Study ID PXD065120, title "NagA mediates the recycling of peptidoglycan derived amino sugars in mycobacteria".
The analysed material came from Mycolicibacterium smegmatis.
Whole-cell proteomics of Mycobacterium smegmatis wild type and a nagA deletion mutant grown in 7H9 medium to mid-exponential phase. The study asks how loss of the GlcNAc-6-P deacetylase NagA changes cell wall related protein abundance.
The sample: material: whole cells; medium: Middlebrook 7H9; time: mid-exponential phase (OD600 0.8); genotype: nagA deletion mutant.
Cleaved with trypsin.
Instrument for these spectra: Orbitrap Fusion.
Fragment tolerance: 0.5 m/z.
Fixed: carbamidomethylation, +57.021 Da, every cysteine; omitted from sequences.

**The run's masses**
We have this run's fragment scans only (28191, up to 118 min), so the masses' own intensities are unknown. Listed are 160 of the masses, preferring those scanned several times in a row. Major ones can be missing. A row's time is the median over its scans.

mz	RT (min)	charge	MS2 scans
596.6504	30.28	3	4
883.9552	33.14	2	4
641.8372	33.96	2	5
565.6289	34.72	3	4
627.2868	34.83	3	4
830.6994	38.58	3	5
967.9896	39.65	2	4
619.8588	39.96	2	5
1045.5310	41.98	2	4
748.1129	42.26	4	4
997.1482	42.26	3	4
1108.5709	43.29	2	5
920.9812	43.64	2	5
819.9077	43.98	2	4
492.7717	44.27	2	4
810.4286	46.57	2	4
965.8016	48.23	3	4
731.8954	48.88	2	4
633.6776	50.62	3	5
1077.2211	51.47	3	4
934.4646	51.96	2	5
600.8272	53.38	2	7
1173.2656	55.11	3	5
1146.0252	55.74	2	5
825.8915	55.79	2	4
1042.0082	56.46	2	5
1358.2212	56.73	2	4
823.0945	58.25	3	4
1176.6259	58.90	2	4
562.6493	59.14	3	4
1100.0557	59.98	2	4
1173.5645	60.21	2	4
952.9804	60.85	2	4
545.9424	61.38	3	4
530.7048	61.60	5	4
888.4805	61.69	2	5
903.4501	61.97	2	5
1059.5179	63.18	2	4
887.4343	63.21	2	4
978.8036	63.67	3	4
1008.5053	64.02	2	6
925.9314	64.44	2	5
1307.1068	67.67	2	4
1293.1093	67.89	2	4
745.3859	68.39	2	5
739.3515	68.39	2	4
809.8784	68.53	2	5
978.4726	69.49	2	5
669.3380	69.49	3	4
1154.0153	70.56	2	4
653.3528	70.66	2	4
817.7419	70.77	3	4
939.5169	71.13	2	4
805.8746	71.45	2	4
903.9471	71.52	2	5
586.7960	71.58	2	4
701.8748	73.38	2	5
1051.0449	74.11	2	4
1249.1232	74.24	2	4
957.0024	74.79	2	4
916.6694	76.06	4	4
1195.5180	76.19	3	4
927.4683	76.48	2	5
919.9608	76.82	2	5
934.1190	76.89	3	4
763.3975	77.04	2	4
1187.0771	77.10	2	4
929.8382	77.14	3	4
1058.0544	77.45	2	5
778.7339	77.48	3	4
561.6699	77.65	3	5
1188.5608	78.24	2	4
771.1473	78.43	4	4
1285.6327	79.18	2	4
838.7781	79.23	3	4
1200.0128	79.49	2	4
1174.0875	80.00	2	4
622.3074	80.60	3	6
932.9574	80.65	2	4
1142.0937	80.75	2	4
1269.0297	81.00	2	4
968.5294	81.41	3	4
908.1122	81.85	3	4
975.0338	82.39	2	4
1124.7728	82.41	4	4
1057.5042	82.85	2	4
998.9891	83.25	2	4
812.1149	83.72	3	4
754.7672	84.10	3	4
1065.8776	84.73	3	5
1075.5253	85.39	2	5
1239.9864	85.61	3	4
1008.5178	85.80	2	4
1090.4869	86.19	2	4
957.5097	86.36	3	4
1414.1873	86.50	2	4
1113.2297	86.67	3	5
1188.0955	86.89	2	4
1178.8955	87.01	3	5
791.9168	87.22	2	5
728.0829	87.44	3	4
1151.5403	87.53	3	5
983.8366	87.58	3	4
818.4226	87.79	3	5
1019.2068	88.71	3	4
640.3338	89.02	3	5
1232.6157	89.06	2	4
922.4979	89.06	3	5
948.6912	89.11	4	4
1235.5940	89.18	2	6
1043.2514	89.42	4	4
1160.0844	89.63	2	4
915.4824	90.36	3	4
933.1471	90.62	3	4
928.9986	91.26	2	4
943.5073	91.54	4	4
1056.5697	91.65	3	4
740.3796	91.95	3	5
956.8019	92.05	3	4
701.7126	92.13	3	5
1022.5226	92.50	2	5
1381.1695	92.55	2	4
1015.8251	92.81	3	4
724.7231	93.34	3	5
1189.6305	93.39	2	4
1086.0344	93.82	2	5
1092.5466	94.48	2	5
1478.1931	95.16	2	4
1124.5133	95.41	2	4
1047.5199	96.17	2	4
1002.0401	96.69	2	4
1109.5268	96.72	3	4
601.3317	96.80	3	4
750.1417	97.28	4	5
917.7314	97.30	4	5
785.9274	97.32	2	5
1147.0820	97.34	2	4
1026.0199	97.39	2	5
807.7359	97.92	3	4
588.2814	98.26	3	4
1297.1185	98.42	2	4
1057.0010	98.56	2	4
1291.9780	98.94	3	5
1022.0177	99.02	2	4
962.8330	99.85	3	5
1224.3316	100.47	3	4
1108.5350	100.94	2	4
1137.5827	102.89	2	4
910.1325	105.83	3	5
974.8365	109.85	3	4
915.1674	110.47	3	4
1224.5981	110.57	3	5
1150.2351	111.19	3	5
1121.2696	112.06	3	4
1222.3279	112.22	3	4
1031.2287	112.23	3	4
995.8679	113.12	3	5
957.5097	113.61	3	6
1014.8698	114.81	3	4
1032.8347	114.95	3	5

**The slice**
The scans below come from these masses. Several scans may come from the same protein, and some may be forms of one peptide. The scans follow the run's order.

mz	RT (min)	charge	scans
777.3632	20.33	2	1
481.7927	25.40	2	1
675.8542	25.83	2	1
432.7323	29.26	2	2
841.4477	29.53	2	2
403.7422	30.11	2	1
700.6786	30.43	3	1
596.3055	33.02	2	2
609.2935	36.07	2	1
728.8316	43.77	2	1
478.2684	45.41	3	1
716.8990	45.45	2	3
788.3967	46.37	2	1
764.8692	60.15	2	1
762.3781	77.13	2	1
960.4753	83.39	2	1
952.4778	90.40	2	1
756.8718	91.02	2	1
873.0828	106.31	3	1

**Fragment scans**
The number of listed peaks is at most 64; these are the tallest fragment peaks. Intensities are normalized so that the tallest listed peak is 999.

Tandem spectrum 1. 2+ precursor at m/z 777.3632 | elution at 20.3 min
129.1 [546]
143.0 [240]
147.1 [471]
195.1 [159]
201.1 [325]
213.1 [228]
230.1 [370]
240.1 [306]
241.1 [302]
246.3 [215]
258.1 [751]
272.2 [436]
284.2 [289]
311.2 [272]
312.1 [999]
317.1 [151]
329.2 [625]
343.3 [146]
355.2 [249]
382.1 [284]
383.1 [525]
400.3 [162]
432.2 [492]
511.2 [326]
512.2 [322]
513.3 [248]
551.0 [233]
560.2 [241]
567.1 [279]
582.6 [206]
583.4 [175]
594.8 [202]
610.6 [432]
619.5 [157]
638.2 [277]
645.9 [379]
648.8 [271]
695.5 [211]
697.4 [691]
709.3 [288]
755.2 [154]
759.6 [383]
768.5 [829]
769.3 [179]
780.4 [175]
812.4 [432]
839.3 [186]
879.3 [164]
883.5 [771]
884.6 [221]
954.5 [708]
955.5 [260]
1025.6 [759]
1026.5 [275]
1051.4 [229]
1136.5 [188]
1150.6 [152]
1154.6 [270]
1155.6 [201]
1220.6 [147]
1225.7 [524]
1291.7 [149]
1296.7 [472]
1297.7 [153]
Assignments: 129.1 is y1-18 | 147.1 is y1 | 230.1 is a2 | 240.1 is b2-18 | 246.3 is y2 | 258.1 is b2 | 311.2 is b3-18 | 329.2 is b3 | 400.3 is b4 | 432.2 is y4 | 511.2 is b5-18 | 560.2 is y5 | 619.5 is b12^2 | 648.8 is y13^2 | 697.4 is y6 | 768.5 is precursor-18^2 | 812.4 is y7 | 839.3 is b9-18 | 883.5 is y8 | 884.6 is y8 iso1 | 954.5 is y9 | 955.5 is y9 iso1 | 1025.6 is y10 | 1026.5 is y10 iso1 | 1154.6 is y11 | 1155.6 is y11 iso1 | 1220.6 is b12-17 | 1225.7 is y12 | 1296.7 is y13 | 1297.7 is y13 iso1
Ranked matches:
- QEAAEAAADHQDAVK (prob. 99%)
Source protein: CsbD-like protein (MSMEI_1907, I7G6X8)

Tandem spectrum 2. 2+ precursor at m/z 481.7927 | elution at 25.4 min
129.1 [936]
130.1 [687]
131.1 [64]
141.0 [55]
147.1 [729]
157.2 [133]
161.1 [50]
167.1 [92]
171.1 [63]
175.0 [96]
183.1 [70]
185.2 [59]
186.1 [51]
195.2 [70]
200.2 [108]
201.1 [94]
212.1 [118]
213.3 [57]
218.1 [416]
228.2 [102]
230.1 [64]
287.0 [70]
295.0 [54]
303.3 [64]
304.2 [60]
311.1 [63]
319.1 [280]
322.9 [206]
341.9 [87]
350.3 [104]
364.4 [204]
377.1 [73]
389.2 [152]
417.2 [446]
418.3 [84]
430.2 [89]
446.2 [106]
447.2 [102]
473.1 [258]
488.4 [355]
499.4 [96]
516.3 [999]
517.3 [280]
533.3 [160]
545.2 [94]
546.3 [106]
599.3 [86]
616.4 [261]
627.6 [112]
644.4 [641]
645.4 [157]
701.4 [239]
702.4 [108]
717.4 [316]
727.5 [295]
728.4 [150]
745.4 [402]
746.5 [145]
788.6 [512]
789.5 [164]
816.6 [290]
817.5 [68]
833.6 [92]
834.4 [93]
Assignments: 129.1 is a1 | 147.1 is y1 | 200.2 is y2-18 | 218.1 is y2 | 287.0 is b2-17 | 319.1 is y3 | 322.9 is b5^2 | 389.2 is a3 | 417.2 is b3 | 418.3 is b3 iso1 | 430.2 is y4-17 | 447.2 is y4 | 499.4 is b4-17 | 516.3 is b4 | 517.3 is b4 iso1 | 546.3 is y5 | 644.4 is b5 | 645.4 is b5 iso1 | 727.5 is b6-18 | 745.4 is b6 | 746.5 is b6 iso1 | 816.6 is b7 | 817.5 is b7 iso1
Ranked matches:
- RFLVQTAK (prob. 99%)
Source protein: ATP-binding protein (MSMEG_1934, A0QTR2)

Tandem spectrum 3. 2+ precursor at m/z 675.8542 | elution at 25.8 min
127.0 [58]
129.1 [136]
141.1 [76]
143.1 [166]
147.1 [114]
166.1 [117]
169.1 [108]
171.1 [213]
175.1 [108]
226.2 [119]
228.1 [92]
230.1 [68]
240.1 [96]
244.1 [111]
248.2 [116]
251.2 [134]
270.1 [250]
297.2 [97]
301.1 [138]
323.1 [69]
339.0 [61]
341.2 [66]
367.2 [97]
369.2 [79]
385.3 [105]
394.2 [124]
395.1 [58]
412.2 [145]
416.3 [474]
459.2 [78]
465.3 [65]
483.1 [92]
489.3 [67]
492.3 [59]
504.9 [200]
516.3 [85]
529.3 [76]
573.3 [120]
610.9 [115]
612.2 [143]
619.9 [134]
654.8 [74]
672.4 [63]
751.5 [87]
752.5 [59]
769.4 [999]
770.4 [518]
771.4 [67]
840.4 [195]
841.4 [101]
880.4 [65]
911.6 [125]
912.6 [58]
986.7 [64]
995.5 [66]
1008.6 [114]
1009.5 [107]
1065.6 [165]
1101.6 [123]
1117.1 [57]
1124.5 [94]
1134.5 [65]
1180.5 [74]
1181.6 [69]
Assignments: 129.1 is y1-18 | 143.1 is a2 | 147.1 is y1 | 171.1 is b2 | 226.2 is y2-18 | 244.1 is y2 | 301.1 is y3 | 385.3 is y8^2 | 412.2 is a5 | 459.2 is y5 | 504.9 is y11^2 | 573.3 is y6 | 672.4 is y7 | 751.5 is y8-18 | 769.4 is y8 | 770.4 is y8 iso1 | 840.4 is y9 | 841.4 is y9 iso1 | 911.6 is y10 | 912.6 is y10 iso1 | 1008.6 is y11 | 1065.6 is y12 | 1180.5 is y13 | 1181.6 is y13 iso1
Ranked matches:
- VADGPAAPVNGTGPK (prob. 99%)
Source protein: Uncharacterized protein (MSMEG_4489, A0R0S3)

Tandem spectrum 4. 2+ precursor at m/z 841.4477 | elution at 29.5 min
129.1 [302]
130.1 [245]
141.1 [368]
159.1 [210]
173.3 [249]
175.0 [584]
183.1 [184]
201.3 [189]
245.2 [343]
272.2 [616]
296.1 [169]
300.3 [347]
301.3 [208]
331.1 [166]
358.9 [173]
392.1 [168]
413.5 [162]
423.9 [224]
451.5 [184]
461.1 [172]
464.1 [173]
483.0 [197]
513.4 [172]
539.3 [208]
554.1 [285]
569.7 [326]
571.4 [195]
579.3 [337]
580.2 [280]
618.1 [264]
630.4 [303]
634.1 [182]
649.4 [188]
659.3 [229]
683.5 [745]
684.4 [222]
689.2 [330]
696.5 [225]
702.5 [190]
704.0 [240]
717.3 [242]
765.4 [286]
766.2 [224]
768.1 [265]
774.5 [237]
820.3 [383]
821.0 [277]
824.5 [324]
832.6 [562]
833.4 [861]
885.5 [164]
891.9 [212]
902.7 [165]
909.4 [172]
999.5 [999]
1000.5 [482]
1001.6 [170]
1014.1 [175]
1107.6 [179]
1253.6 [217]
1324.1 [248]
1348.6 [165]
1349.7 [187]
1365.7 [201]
Assignments: 159.1 is W immonium | 175.0 is y1 | 245.2 is y2-17 | 272.2 is a2 | 300.3 is b2 | 413.5 is b3 | 461.1 is y4 | 683.5 is b5 | 684.4 is b5 iso1 | 774.5 is y7 | 832.6 is precursor-18^2 | 833.4 is precursor-17^2 | 885.5 is y8-17 | 902.7 is y8 | 999.5 is y9 | 1000.5 is y9 iso1 | 1107.6 is b9 | 1365.7 is y12-17
Ranked matches:
- IWLNRPQAQNAQSR (prob. 99%)
Source protein: Enoyl-CoA hydratase (MSMEG_5886, A0R4M4)

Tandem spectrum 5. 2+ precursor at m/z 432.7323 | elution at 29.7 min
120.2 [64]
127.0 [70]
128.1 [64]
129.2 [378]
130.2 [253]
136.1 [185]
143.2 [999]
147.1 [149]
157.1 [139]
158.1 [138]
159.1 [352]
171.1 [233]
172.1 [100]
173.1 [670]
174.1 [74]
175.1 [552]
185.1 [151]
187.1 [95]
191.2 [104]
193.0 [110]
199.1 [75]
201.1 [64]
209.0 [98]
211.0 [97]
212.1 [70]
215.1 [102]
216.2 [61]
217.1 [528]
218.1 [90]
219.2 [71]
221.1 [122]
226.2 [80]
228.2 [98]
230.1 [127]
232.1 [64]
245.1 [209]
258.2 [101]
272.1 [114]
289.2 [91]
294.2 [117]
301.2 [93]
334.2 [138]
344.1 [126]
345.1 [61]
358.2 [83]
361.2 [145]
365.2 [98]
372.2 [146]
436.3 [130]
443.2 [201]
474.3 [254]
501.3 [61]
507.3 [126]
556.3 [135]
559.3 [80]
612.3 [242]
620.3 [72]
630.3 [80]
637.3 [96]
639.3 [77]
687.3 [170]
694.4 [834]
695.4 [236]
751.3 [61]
Assignments: 136.1 is Y immonium | 143.2 is a2 | 157.1 is y1-18 | 171.1 is b2 | 175.1 is y1 | 228.2 is b3 | 272.1 is y2-18 | 344.1 is y3-17 | 361.2 is y3 | 474.3 is y4 | 620.3 is y5-17 | 637.3 is y5 | 694.4 is y6 | 695.4 is y6 iso1
Ranked matches:
- AVGYLADR (prob. 99%)
Source protein: Acyl-CoA dehydrogenase (fadE9, I7G5S1)

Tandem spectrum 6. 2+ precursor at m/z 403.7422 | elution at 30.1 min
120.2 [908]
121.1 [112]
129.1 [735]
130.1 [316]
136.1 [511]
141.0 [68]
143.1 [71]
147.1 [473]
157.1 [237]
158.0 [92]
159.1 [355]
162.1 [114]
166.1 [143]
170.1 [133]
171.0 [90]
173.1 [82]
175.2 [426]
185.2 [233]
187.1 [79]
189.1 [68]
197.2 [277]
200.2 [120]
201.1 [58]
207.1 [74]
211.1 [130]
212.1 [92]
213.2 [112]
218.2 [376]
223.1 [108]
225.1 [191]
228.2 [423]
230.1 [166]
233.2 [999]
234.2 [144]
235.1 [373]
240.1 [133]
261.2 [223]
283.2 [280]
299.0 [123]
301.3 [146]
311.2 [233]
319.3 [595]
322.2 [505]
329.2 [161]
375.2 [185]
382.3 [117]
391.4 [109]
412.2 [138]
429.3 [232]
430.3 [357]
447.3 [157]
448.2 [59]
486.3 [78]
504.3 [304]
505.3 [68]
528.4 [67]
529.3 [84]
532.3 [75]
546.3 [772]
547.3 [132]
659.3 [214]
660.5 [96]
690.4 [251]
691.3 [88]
Compared with scan 2, the neutral mass is about 156.10 Da lighter. Shared peaks include that scan's y1, y2, y3, y4 and y5. Moved by the same mass: scan 2's b3 to 261.2 (b2 here).
Assignments: 129.1 is y1-18 | 147.1 is y1 | 200.2 is y2-18 | 218.2 is y2 | 233.2 is a2 | 261.2 is b2 | 319.3 is y3 | 429.3 is y4-18 | 447.3 is y4 | 448.2 is y4 iso1 | 528.4 is y5-18 | 546.3 is y5 | 547.3 is y5 iso1 | 659.3 is y6 | 660.5 is y6 iso1
Ranked matches:
- FLVQTAK (prob. 99%)
Source protein: ATP-binding protein (MSMEG_1934, A0QTR2)

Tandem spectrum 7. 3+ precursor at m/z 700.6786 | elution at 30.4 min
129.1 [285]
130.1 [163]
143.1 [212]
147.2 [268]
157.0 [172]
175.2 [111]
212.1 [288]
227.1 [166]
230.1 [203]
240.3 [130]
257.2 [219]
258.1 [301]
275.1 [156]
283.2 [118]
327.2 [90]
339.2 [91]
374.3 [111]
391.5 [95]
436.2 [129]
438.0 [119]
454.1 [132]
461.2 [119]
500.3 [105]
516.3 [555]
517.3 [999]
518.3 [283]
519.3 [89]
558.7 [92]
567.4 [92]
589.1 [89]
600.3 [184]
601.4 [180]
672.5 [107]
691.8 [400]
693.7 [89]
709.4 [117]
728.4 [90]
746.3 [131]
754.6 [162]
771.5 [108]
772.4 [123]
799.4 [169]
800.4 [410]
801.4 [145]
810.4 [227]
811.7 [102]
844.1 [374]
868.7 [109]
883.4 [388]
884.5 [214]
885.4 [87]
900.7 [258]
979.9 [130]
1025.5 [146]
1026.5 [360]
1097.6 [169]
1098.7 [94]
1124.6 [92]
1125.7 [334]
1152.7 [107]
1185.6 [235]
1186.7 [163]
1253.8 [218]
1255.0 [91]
Assignments: 129.1 is y1-18 | 143.1 is b2 | 147.2 is y1 | 212.1 is b3-18 | 230.1 is b3 | 283.2 is b4-18 | 436.2 is y4 | 600.3 is b7 | 693.7 is y12^2 | 709.4 is y6 | 810.4 is y7 | 844.1 is y15^2 | 868.7 is b17^2 | 900.7 is y16^2 | 1152.7 is y10
Ranked matches:
- AASALDANHPDKVTLCAM(ox)AK (prob. 99%)
Source protein: Acyl-CoA dehydrogenase (fadE9, I7G5S1)

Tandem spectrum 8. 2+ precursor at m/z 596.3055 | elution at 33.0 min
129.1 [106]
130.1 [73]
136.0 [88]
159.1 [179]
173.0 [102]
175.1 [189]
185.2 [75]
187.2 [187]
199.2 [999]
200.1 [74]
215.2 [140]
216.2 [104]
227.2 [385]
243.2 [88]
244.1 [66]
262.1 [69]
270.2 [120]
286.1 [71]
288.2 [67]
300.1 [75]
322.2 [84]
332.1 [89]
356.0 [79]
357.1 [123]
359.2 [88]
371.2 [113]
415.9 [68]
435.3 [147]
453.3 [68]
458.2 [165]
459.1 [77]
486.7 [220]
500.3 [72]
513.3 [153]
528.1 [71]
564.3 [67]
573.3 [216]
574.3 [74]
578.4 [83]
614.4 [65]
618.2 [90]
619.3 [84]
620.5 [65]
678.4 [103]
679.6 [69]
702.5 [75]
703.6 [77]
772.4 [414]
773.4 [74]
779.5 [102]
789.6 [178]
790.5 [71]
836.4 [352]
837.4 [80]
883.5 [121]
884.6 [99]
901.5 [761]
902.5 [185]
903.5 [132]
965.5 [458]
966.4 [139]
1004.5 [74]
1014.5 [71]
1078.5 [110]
Assignments: 175.1 is y1 | 199.2 is a2 | 227.2 is b2 | 322.2 is y2 | 435.3 is y3 | 564.3 is y4 | 678.4 is y5 | 779.5 is y6 | 836.4 is y7 | 837.4 is y7 iso1 | 965.5 is y8 | 966.4 is y8 iso1 | 1078.5 is y9
Ranked matches:
- ILEGTNEIM(ox)R (prob. 99%)
Source protein: Acyl-CoA dehydrogenase (fadE9, I7G5S1)

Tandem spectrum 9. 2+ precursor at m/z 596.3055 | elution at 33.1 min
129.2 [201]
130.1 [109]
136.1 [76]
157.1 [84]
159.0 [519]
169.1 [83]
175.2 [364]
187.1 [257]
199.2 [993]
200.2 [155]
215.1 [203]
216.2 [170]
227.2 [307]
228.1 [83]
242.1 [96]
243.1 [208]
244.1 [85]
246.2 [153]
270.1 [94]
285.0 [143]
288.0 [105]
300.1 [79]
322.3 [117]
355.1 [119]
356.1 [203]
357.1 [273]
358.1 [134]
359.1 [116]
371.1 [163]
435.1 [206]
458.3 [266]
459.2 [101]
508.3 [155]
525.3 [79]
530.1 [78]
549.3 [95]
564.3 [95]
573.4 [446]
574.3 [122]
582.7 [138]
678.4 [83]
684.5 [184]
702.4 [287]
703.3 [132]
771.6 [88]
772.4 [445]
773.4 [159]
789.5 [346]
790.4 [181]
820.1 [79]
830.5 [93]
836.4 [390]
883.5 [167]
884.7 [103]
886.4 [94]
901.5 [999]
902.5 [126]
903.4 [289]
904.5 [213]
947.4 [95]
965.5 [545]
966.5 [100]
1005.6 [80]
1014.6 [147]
The same precursor as scan 8 and at about the same time. Recurring here: that scan's b2, y1, y2, y4, y5, y7 and y8.
Assignments: 157.1 is y1-18 | 175.2 is y1 | 199.2 is a2 | 227.2 is b2 | 322.3 is y2 | 356.1 is b3 | 564.3 is y4 | 678.4 is y5 | 836.4 is y7 | 947.4 is y8-18 | 965.5 is y8 | 966.5 is y8 iso1
Ranked matches:
- ILEGTNEIM(ox)R (prob. 99%)
Source protein: Acyl-CoA dehydrogenase (fadE9, I7G5S1)

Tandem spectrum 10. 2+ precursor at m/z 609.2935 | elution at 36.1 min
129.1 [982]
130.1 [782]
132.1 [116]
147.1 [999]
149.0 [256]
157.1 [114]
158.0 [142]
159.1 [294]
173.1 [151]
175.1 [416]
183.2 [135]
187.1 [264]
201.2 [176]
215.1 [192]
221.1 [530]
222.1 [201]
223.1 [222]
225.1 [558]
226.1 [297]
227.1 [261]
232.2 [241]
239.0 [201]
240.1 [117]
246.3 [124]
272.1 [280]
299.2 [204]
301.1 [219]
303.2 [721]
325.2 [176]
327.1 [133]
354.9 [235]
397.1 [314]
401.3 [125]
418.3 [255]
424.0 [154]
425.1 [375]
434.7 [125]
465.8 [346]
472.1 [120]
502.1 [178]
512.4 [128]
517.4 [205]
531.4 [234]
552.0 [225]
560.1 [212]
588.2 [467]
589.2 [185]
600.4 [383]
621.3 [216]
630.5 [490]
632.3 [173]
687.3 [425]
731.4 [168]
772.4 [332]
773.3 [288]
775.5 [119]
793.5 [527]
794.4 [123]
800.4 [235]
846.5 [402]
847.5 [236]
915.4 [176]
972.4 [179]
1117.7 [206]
Assignments: 129.1 is y1-18 | 147.1 is y1 | 173.1 is b2 | 246.3 is y2 | 303.2 is y3 | 397.1 is a4 or y7^2 | 418.3 is y4 | 425.1 is b4 | 465.8 is y8^2 | 531.4 is y5 | 552.0 is y10^2 | 588.2 is b5 | 589.2 is b5 iso1 | 600.4 is precursor-18^2 | 630.5 is y6 | 687.3 is b6 | 793.5 is y7 | 794.4 is y7 iso1 | 800.4 is b7 | 915.4 is b8 | 972.4 is b9
Ranked matches:
- DGDHYVLDGVK (prob. 99%)
Source protein: Acyl-CoA dehydrogenase (fadE9, I7G5S1)

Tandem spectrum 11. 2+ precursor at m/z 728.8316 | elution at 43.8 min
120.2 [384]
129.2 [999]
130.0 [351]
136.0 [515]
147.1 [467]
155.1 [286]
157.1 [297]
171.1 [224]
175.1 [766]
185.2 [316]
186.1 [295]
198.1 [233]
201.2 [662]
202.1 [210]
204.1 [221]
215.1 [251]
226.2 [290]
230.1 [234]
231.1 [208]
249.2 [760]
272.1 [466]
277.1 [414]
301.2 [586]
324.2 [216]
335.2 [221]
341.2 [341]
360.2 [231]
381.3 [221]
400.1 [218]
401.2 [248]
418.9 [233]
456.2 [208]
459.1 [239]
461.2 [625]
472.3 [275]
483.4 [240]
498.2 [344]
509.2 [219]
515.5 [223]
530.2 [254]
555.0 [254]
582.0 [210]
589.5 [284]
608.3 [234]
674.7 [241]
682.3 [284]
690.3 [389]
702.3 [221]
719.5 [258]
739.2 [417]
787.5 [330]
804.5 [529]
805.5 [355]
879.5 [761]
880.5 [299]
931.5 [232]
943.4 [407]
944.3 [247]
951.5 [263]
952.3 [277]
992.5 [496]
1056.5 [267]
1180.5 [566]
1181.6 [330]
Assignments: 136.0 is Y immonium | 157.1 is y1-18 | 175.1 is y1 | 201.2 is b2 | 272.1 is b3 | 335.2 is y2 | 401.2 is b4 | 472.3 is y8^2 | 498.2 is y3 | 682.3 is y5 | 739.2 is y6 | 931.5 is a10 | 943.4 is y8 | 944.3 is y8 iso1 | 1056.5 is y9
Ranked matches:
- EAAELGM(ox)GAIYCR (prob. 99%)
Source protein: Acyl-CoA dehydrogenase (fadE9, I7G5S1)

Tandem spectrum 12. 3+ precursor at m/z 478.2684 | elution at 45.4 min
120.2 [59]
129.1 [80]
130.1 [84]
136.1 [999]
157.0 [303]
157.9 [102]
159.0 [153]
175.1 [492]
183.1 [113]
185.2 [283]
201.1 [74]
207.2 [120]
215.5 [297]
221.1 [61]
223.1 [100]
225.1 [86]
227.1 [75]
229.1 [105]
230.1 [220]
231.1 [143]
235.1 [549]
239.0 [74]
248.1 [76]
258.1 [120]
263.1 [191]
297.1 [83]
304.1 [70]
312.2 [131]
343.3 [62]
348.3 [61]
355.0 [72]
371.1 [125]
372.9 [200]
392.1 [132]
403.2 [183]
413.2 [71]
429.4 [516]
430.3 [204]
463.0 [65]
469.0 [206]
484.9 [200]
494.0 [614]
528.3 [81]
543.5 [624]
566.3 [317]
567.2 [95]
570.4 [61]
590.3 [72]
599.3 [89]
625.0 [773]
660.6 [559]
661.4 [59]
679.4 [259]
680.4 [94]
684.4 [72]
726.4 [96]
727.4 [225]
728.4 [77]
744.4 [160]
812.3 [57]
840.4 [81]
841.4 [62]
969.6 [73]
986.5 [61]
Assignments: 136.1 is Y immonium | 157.0 is a2 or y1-18 | 175.1 is y1 | 185.2 is b2 | 230.1 is y6^3 | 348.3 is b3 | 372.9 is y7^2 | 413.2 is y3-17 | 429.4 is y8^2 | 484.9 is y9-18^2 | 494.0 is y9^2 | 528.3 is y4-17 | 543.5 is y10^2 | 599.3 is y5-17 | 625.0 is y11^2 | 660.6 is y12^2 | 727.4 is y7-17 | 744.4 is y7 | 969.6 is y9-17 | 986.5 is y9
Ranked matches:
- IAYVEIGAADVRR (prob. 99%)
Source protein: ATP-binding protein (MSMEG_1934, A0QTR2)

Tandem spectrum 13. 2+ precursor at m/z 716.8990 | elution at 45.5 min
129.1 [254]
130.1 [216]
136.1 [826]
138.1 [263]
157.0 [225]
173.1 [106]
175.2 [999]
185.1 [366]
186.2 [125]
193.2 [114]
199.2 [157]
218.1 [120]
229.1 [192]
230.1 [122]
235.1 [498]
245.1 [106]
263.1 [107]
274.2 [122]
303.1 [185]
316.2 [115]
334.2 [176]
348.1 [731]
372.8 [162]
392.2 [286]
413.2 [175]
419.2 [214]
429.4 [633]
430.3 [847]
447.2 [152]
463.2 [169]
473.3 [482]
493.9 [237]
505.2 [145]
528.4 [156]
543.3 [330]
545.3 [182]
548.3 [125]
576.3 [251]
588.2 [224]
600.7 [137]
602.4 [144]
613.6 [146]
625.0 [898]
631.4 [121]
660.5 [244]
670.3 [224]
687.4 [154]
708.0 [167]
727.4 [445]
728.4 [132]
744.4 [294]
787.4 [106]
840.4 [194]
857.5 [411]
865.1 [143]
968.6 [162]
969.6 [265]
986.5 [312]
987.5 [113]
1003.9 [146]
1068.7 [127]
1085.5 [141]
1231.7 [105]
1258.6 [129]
Same neutral mass as scan 12, at another charge and at about the same time. Shared peaks include that scan's y7, y7^2, y8^2, y9, y9^2, y10^2, y11^2 and y12^2.
Assignments: 136.1 is Y immonium | 157.0 is a2 or y1-18 | 175.2 is y1 | 185.1 is b2 | 348.1 is b3 | 372.8 is y7^2 | 419.2 is a4 | 429.4 is y8^2 | 430.3 is y3 | 447.2 is b4 | 493.9 is y9^2 | 543.3 is y10^2 | 545.3 is y4 | 548.3 is a5 | 576.3 is b5 | 625.0 is y11^2 | 660.5 is y12^2 | 687.4 is y6 | 708.0 is precursor-18^2 | 727.4 is y7-17 | 744.4 is y7 | 840.4 is y8-17 | 857.5 is y8 | 986.5 is y9 | 987.5 is y9 iso1 | 1085.5 is y10 | 1258.6 is b12
Ranked matches:
- IAYVEIGAADVRR (prob. 99%)
Source protein: ATP-binding protein (MSMEG_1934, A0QTR2)

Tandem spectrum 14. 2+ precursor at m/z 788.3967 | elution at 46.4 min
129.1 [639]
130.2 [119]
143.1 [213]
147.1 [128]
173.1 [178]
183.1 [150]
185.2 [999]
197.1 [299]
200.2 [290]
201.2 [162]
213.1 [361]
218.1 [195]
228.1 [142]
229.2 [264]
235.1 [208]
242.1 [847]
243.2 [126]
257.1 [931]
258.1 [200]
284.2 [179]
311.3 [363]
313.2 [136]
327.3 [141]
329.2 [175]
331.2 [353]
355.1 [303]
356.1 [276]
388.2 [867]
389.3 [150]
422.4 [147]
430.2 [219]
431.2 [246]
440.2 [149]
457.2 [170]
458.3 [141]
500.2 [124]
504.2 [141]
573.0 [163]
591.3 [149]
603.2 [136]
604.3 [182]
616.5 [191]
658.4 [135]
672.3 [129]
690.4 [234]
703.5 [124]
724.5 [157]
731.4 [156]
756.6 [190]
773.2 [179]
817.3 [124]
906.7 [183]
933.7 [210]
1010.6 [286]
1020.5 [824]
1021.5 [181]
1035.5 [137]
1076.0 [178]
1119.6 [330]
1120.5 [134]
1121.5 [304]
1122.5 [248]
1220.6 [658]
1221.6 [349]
Assignments: 129.1 is b2 | 147.1 is y1 | 200.2 is y2-18 | 218.1 is y2 | 229.2 is a3 | 257.1 is b3 | 313.2 is y3-18 | 331.2 is y3 | 430.2 is y4 | 440.2 is b5-17 | 457.2 is b5 | 616.5 is y6 | 724.5 is y14^2 | 731.4 is y7 | 1020.5 is y10 | 1021.5 is y10 iso1 | 1119.6 is y11 | 1120.5 is y11 iso1 | 1220.6 is y12 | 1221.6 is y12 iso1
Ranked matches:
- GAQVTVSSDDADVLAK (prob. 99%)
Source protein: Phosphocarrier protein HPr (MSMEG_0084, A0QNL2)

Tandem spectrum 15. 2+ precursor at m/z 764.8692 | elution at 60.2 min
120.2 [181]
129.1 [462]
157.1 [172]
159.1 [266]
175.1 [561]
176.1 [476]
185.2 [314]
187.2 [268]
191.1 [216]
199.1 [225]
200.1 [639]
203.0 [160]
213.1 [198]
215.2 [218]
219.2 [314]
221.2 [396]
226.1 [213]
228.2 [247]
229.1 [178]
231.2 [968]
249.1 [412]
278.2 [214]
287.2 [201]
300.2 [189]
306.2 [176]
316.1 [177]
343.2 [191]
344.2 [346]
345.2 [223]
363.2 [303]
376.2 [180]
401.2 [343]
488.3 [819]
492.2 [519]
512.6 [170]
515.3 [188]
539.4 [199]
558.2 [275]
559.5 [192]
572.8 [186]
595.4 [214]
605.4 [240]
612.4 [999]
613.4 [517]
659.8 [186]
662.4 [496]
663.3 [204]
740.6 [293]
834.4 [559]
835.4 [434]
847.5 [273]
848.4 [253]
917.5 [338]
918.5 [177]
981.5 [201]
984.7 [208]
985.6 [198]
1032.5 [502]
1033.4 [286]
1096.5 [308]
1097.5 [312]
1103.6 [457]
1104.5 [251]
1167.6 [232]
Assignments: 157.1 is y1-18 | 175.1 is y1 | 221.2 is a2 | 231.2 is b2-18 | 249.1 is b2 | 344.2 is b3-18 | 363.2 is y3 | 492.2 is y4 | 605.4 is y5 | 662.4 is y6 | 663.3 is y6 iso1 | 834.4 is y8 | 981.5 is y9 | 1096.5 is y10 | 1167.6 is y11
Ranked matches:
- FTLADM(ox)ATGLETSR (prob. 99%)
Source protein: Acyl-CoA dehydrogenase (fadE9, I7G5S1)

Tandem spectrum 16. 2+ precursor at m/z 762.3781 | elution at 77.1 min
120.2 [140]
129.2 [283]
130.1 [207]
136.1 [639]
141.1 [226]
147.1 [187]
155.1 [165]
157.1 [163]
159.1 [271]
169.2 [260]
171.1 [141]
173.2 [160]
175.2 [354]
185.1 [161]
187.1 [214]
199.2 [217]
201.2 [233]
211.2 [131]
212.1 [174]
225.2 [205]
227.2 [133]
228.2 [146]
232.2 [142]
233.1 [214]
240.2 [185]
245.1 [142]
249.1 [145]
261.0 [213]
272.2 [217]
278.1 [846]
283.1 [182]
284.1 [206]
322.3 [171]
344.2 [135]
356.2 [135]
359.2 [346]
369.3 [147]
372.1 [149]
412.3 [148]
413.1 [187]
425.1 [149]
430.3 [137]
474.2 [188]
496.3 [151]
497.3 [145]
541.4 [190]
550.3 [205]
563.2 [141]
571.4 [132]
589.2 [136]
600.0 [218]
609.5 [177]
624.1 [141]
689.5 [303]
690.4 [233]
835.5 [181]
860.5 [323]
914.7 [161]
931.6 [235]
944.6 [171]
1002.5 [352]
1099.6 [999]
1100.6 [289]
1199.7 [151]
Assignments: 120.2 is F immonium | 157.1 is y1-18 | 175.2 is y1 | 261.0 is b2-17 | 278.1 is b2 | 359.2 is y3 | 425.1 is b3 | 474.2 is y4 | 550.3 is y11^2 | 589.2 is y5 | 624.1 is y12^2 | 860.5 is y8 | 931.6 is y9 | 1002.5 is y10 | 1099.6 is y11 | 1100.6 is y11 iso1
Ranked matches:
- YNFPAAGLTDDALR (prob. 99%)
Source protein: Uncharacterized protein (MSMEG_4489, A0R0S3)

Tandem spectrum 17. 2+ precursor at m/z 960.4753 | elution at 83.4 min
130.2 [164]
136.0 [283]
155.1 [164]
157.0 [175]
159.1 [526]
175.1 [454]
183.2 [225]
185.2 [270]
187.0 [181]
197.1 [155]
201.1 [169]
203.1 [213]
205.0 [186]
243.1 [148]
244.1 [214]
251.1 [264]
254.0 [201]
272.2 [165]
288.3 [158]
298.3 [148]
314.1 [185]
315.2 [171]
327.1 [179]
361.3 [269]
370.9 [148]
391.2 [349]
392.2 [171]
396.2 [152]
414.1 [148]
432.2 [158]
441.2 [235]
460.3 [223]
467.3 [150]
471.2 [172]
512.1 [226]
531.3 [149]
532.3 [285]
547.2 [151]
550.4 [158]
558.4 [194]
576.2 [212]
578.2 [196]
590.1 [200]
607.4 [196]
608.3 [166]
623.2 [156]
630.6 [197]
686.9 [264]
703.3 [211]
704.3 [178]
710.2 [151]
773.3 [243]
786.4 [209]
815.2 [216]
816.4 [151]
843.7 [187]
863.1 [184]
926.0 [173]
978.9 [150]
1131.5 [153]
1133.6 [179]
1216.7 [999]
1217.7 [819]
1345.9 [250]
Assignments: 159.1 is W immonium | 175.1 is y1 | 187.0 is b2-18 | 205.0 is b2 | 391.2 is b3 | 460.3 is y4 | 576.2 is b5 | 607.4 is y5 | 704.3 is b6 | 773.3 is a7 | 1216.7 is y11 | 1217.7 is y11 iso1
Ranked matches:
- M(ox)GWNAQPTAQVIFEGVR (prob. 90%)
Source protein: Acyl-CoA dehydrogenase (fadE9, I7G5S1)

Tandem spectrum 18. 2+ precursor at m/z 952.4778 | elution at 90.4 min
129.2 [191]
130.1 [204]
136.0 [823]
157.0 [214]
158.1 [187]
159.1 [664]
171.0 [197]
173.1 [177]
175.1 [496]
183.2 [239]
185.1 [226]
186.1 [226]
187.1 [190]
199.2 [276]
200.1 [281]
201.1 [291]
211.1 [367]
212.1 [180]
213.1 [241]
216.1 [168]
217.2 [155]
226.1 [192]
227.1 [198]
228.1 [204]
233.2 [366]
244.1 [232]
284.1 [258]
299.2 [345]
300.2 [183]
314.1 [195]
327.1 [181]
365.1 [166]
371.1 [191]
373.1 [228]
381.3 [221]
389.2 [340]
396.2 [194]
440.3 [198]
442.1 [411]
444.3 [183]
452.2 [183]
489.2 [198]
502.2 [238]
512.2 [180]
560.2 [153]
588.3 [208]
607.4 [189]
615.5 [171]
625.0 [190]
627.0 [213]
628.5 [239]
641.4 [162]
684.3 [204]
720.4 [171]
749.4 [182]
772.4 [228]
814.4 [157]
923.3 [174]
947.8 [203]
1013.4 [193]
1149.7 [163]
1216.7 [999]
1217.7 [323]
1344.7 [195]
Relative to scan 17, the neutral mass is about 15.99 Da lighter. The peaks in common include scan 17's y1, y5 and y11. Moved by the same mass: scan 17's b5 to 560.2.
Assignments: 157.0 is y1-18 | 159.1 is W immonium | 171.0 is b2-18 | 175.1 is y1 | 314.1 is y3-17 | 442.1 is y4-18 | 489.2 is b4 | 560.2 is b5 | 607.4 is y5 | 720.4 is y6 | 1216.7 is y11 | 1217.7 is y11 iso1 | 1344.7 is y12
Ranked matches:
- MGWNAQPTAQVIFEGVR (prob. 90%)
Source protein: Acyl-CoA dehydrogenase (fadE9, I7G5S1)

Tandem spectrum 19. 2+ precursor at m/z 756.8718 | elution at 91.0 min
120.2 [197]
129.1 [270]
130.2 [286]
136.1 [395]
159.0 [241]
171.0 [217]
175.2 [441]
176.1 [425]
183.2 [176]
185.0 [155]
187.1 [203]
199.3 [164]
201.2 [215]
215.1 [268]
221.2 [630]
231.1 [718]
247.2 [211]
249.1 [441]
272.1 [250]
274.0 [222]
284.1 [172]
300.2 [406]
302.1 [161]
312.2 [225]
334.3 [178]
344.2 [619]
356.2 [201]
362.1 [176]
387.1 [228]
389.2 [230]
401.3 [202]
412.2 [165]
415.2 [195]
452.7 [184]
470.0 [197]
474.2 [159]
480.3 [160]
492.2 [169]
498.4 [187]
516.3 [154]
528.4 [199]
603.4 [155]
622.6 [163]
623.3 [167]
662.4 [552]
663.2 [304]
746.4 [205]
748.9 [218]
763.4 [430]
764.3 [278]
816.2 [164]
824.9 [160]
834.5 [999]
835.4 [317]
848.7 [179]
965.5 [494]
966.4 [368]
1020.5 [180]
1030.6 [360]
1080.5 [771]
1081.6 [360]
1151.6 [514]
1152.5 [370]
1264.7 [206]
Compared with scan 15, the neutral mass is about 15.99 Da lighter. The peaks in common include scan 15's b2, y1, y4, y6 and y8. Moved by the same mass: that scan's y9 to 965.5, y10 to 1080.5, y11 to 1151.6.
Assignments: 175.2 is y1 | 221.2 is a2 | 231.1 is b2-18 | 249.1 is b2 | 334.3 is a3 | 344.2 is b3-18 | 362.1 is b3 | 415.2 is b4-18 | 474.2 is y4-18 or y9-18^2 | 492.2 is y4 | 662.4 is y6 | 663.2 is y6 iso1 | 746.4 is y7-17 | 763.4 is y7 | 834.5 is y8 | 835.4 is y8 iso1 | 965.5 is y9 | 966.4 is y9 iso1 | 1080.5 is y10 | 1081.6 is y10 iso1 | 1151.6 is y11 | 1152.5 is y11 iso1 | 1264.7 is y12
Ranked matches:
- FTLADMATGLETSR (prob. 99%)
Source protein: Acyl-CoA dehydrogenase (fadE9, I7G5S1)

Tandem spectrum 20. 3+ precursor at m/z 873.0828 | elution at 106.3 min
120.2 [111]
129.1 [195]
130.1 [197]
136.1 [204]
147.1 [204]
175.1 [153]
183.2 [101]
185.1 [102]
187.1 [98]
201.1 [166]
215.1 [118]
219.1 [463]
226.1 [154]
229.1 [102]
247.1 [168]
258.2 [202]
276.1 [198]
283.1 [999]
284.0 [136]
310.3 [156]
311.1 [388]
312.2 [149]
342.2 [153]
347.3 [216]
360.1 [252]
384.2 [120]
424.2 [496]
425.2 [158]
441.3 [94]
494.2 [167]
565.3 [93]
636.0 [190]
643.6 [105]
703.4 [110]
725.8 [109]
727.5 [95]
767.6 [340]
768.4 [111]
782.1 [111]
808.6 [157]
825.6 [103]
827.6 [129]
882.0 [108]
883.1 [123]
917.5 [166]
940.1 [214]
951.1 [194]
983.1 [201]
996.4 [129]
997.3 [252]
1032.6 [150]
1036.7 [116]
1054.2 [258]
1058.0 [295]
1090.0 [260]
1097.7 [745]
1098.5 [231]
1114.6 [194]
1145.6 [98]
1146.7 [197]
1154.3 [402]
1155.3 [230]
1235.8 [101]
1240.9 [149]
Assignments: 120.2 is F immonium | 129.1 is y1-18 | 130.1 is y1-17 | 136.1 is Y immonium | 147.1 is y1 | 258.2 is y2-18 | 276.1 is y2 | 283.1 is a2 | 311.1 is b2 | 347.3 is y3 | 424.2 is b3 | 425.2 is b3 iso1 | 494.2 is y4 | 565.3 is y5 | 703.4 is y13^2 or y19^3 | 725.8 is b12-18^2 | 767.6 is y14^2 | 940.1 is y17^2 | 996.4 is y18^2 | 1036.7 is y10 | 1054.2 is y19^2 | 1097.7 is y20^2 | 1154.3 is y21^2 | 1235.8 is y22^2
Ranked matches:
- M(ox)YLSDLDDDERVIVETAAAFAEK (prob. 99%)
Source protein: Acyl-CoA dehydrogenase (fadE9, I7G5S1)

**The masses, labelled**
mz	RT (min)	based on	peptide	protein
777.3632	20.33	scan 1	QEAAEAAADHQDAVK	CsbD-like protein (I7G6X8)
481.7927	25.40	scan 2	RFLVQTAK	ATP-binding protein (A0QTR2)
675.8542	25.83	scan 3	VADGPAAPVNGTGPK	Uncharacterized protein (A0R0S3)
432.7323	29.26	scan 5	AVGYLADR	fadE9
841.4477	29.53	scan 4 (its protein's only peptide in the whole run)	IWLNRPQAQNAQSR	Enoyl-CoA hydratase (A0R4M4) (rests on one peptide)
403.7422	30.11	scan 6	FLVQTAK	ATP-binding protein (A0QTR2)
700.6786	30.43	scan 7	AASALDANHPDKVTLCAM(ox)AK	fadE9
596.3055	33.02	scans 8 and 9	ILEGTNEIM(ox)R	fadE9
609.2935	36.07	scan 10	DGDHYVLDGVK	fadE9
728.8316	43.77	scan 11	EAAELGM(ox)GAIYCR	fadE9
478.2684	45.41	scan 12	IAYVEIGAADVRR	ATP-binding protein (A0QTR2)
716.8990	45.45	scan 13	IAYVEIGAADVRR	ATP-binding protein (A0QTR2)
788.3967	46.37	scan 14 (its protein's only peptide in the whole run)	GAQVTVSSDDADVLAK	Phosphocarrier protein HPr (A0QNL2) (rests on one peptide)
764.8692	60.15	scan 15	FTLADM(ox)ATGLETSR	fadE9
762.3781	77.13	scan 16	YNFPAAGLTDDALR	Uncharacterized protein (A0R0S3)
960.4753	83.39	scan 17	M(ox)GWNAQPTAQVIFEGVR	fadE9
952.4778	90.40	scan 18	MGWNAQPTAQVIFEGVR	fadE9
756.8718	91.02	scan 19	FTLADMATGLETSR	fadE9
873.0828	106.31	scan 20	M(ox)YLSDLDDDERVIVETAAAFAEK	fadE9

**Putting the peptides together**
- Scans 2, 6, 12 and 13: 3 peptides of ATP-binding protein (MSMEG_1934, A0QTR2). These scans cover residues 49-69 of its 79 residues.
- Scans 3 and 16: 2 peptides of Uncharacterized protein (MSMEG_4489, A0R0S3). These scans cover residues 90-104 and 122-135 of its 154 residues.
- Scans 5, 7, 8, 9, 10, 11, 15, 17, 18, 19 and 20: 8 peptides of Acyl-CoA dehydrogenase (fadE9, I7G5S1). These scans cover residues 1-23, 45-57, 144-154, 201-217, 261-268, 283-296, 302-321 and 362-371 of its 395 residues.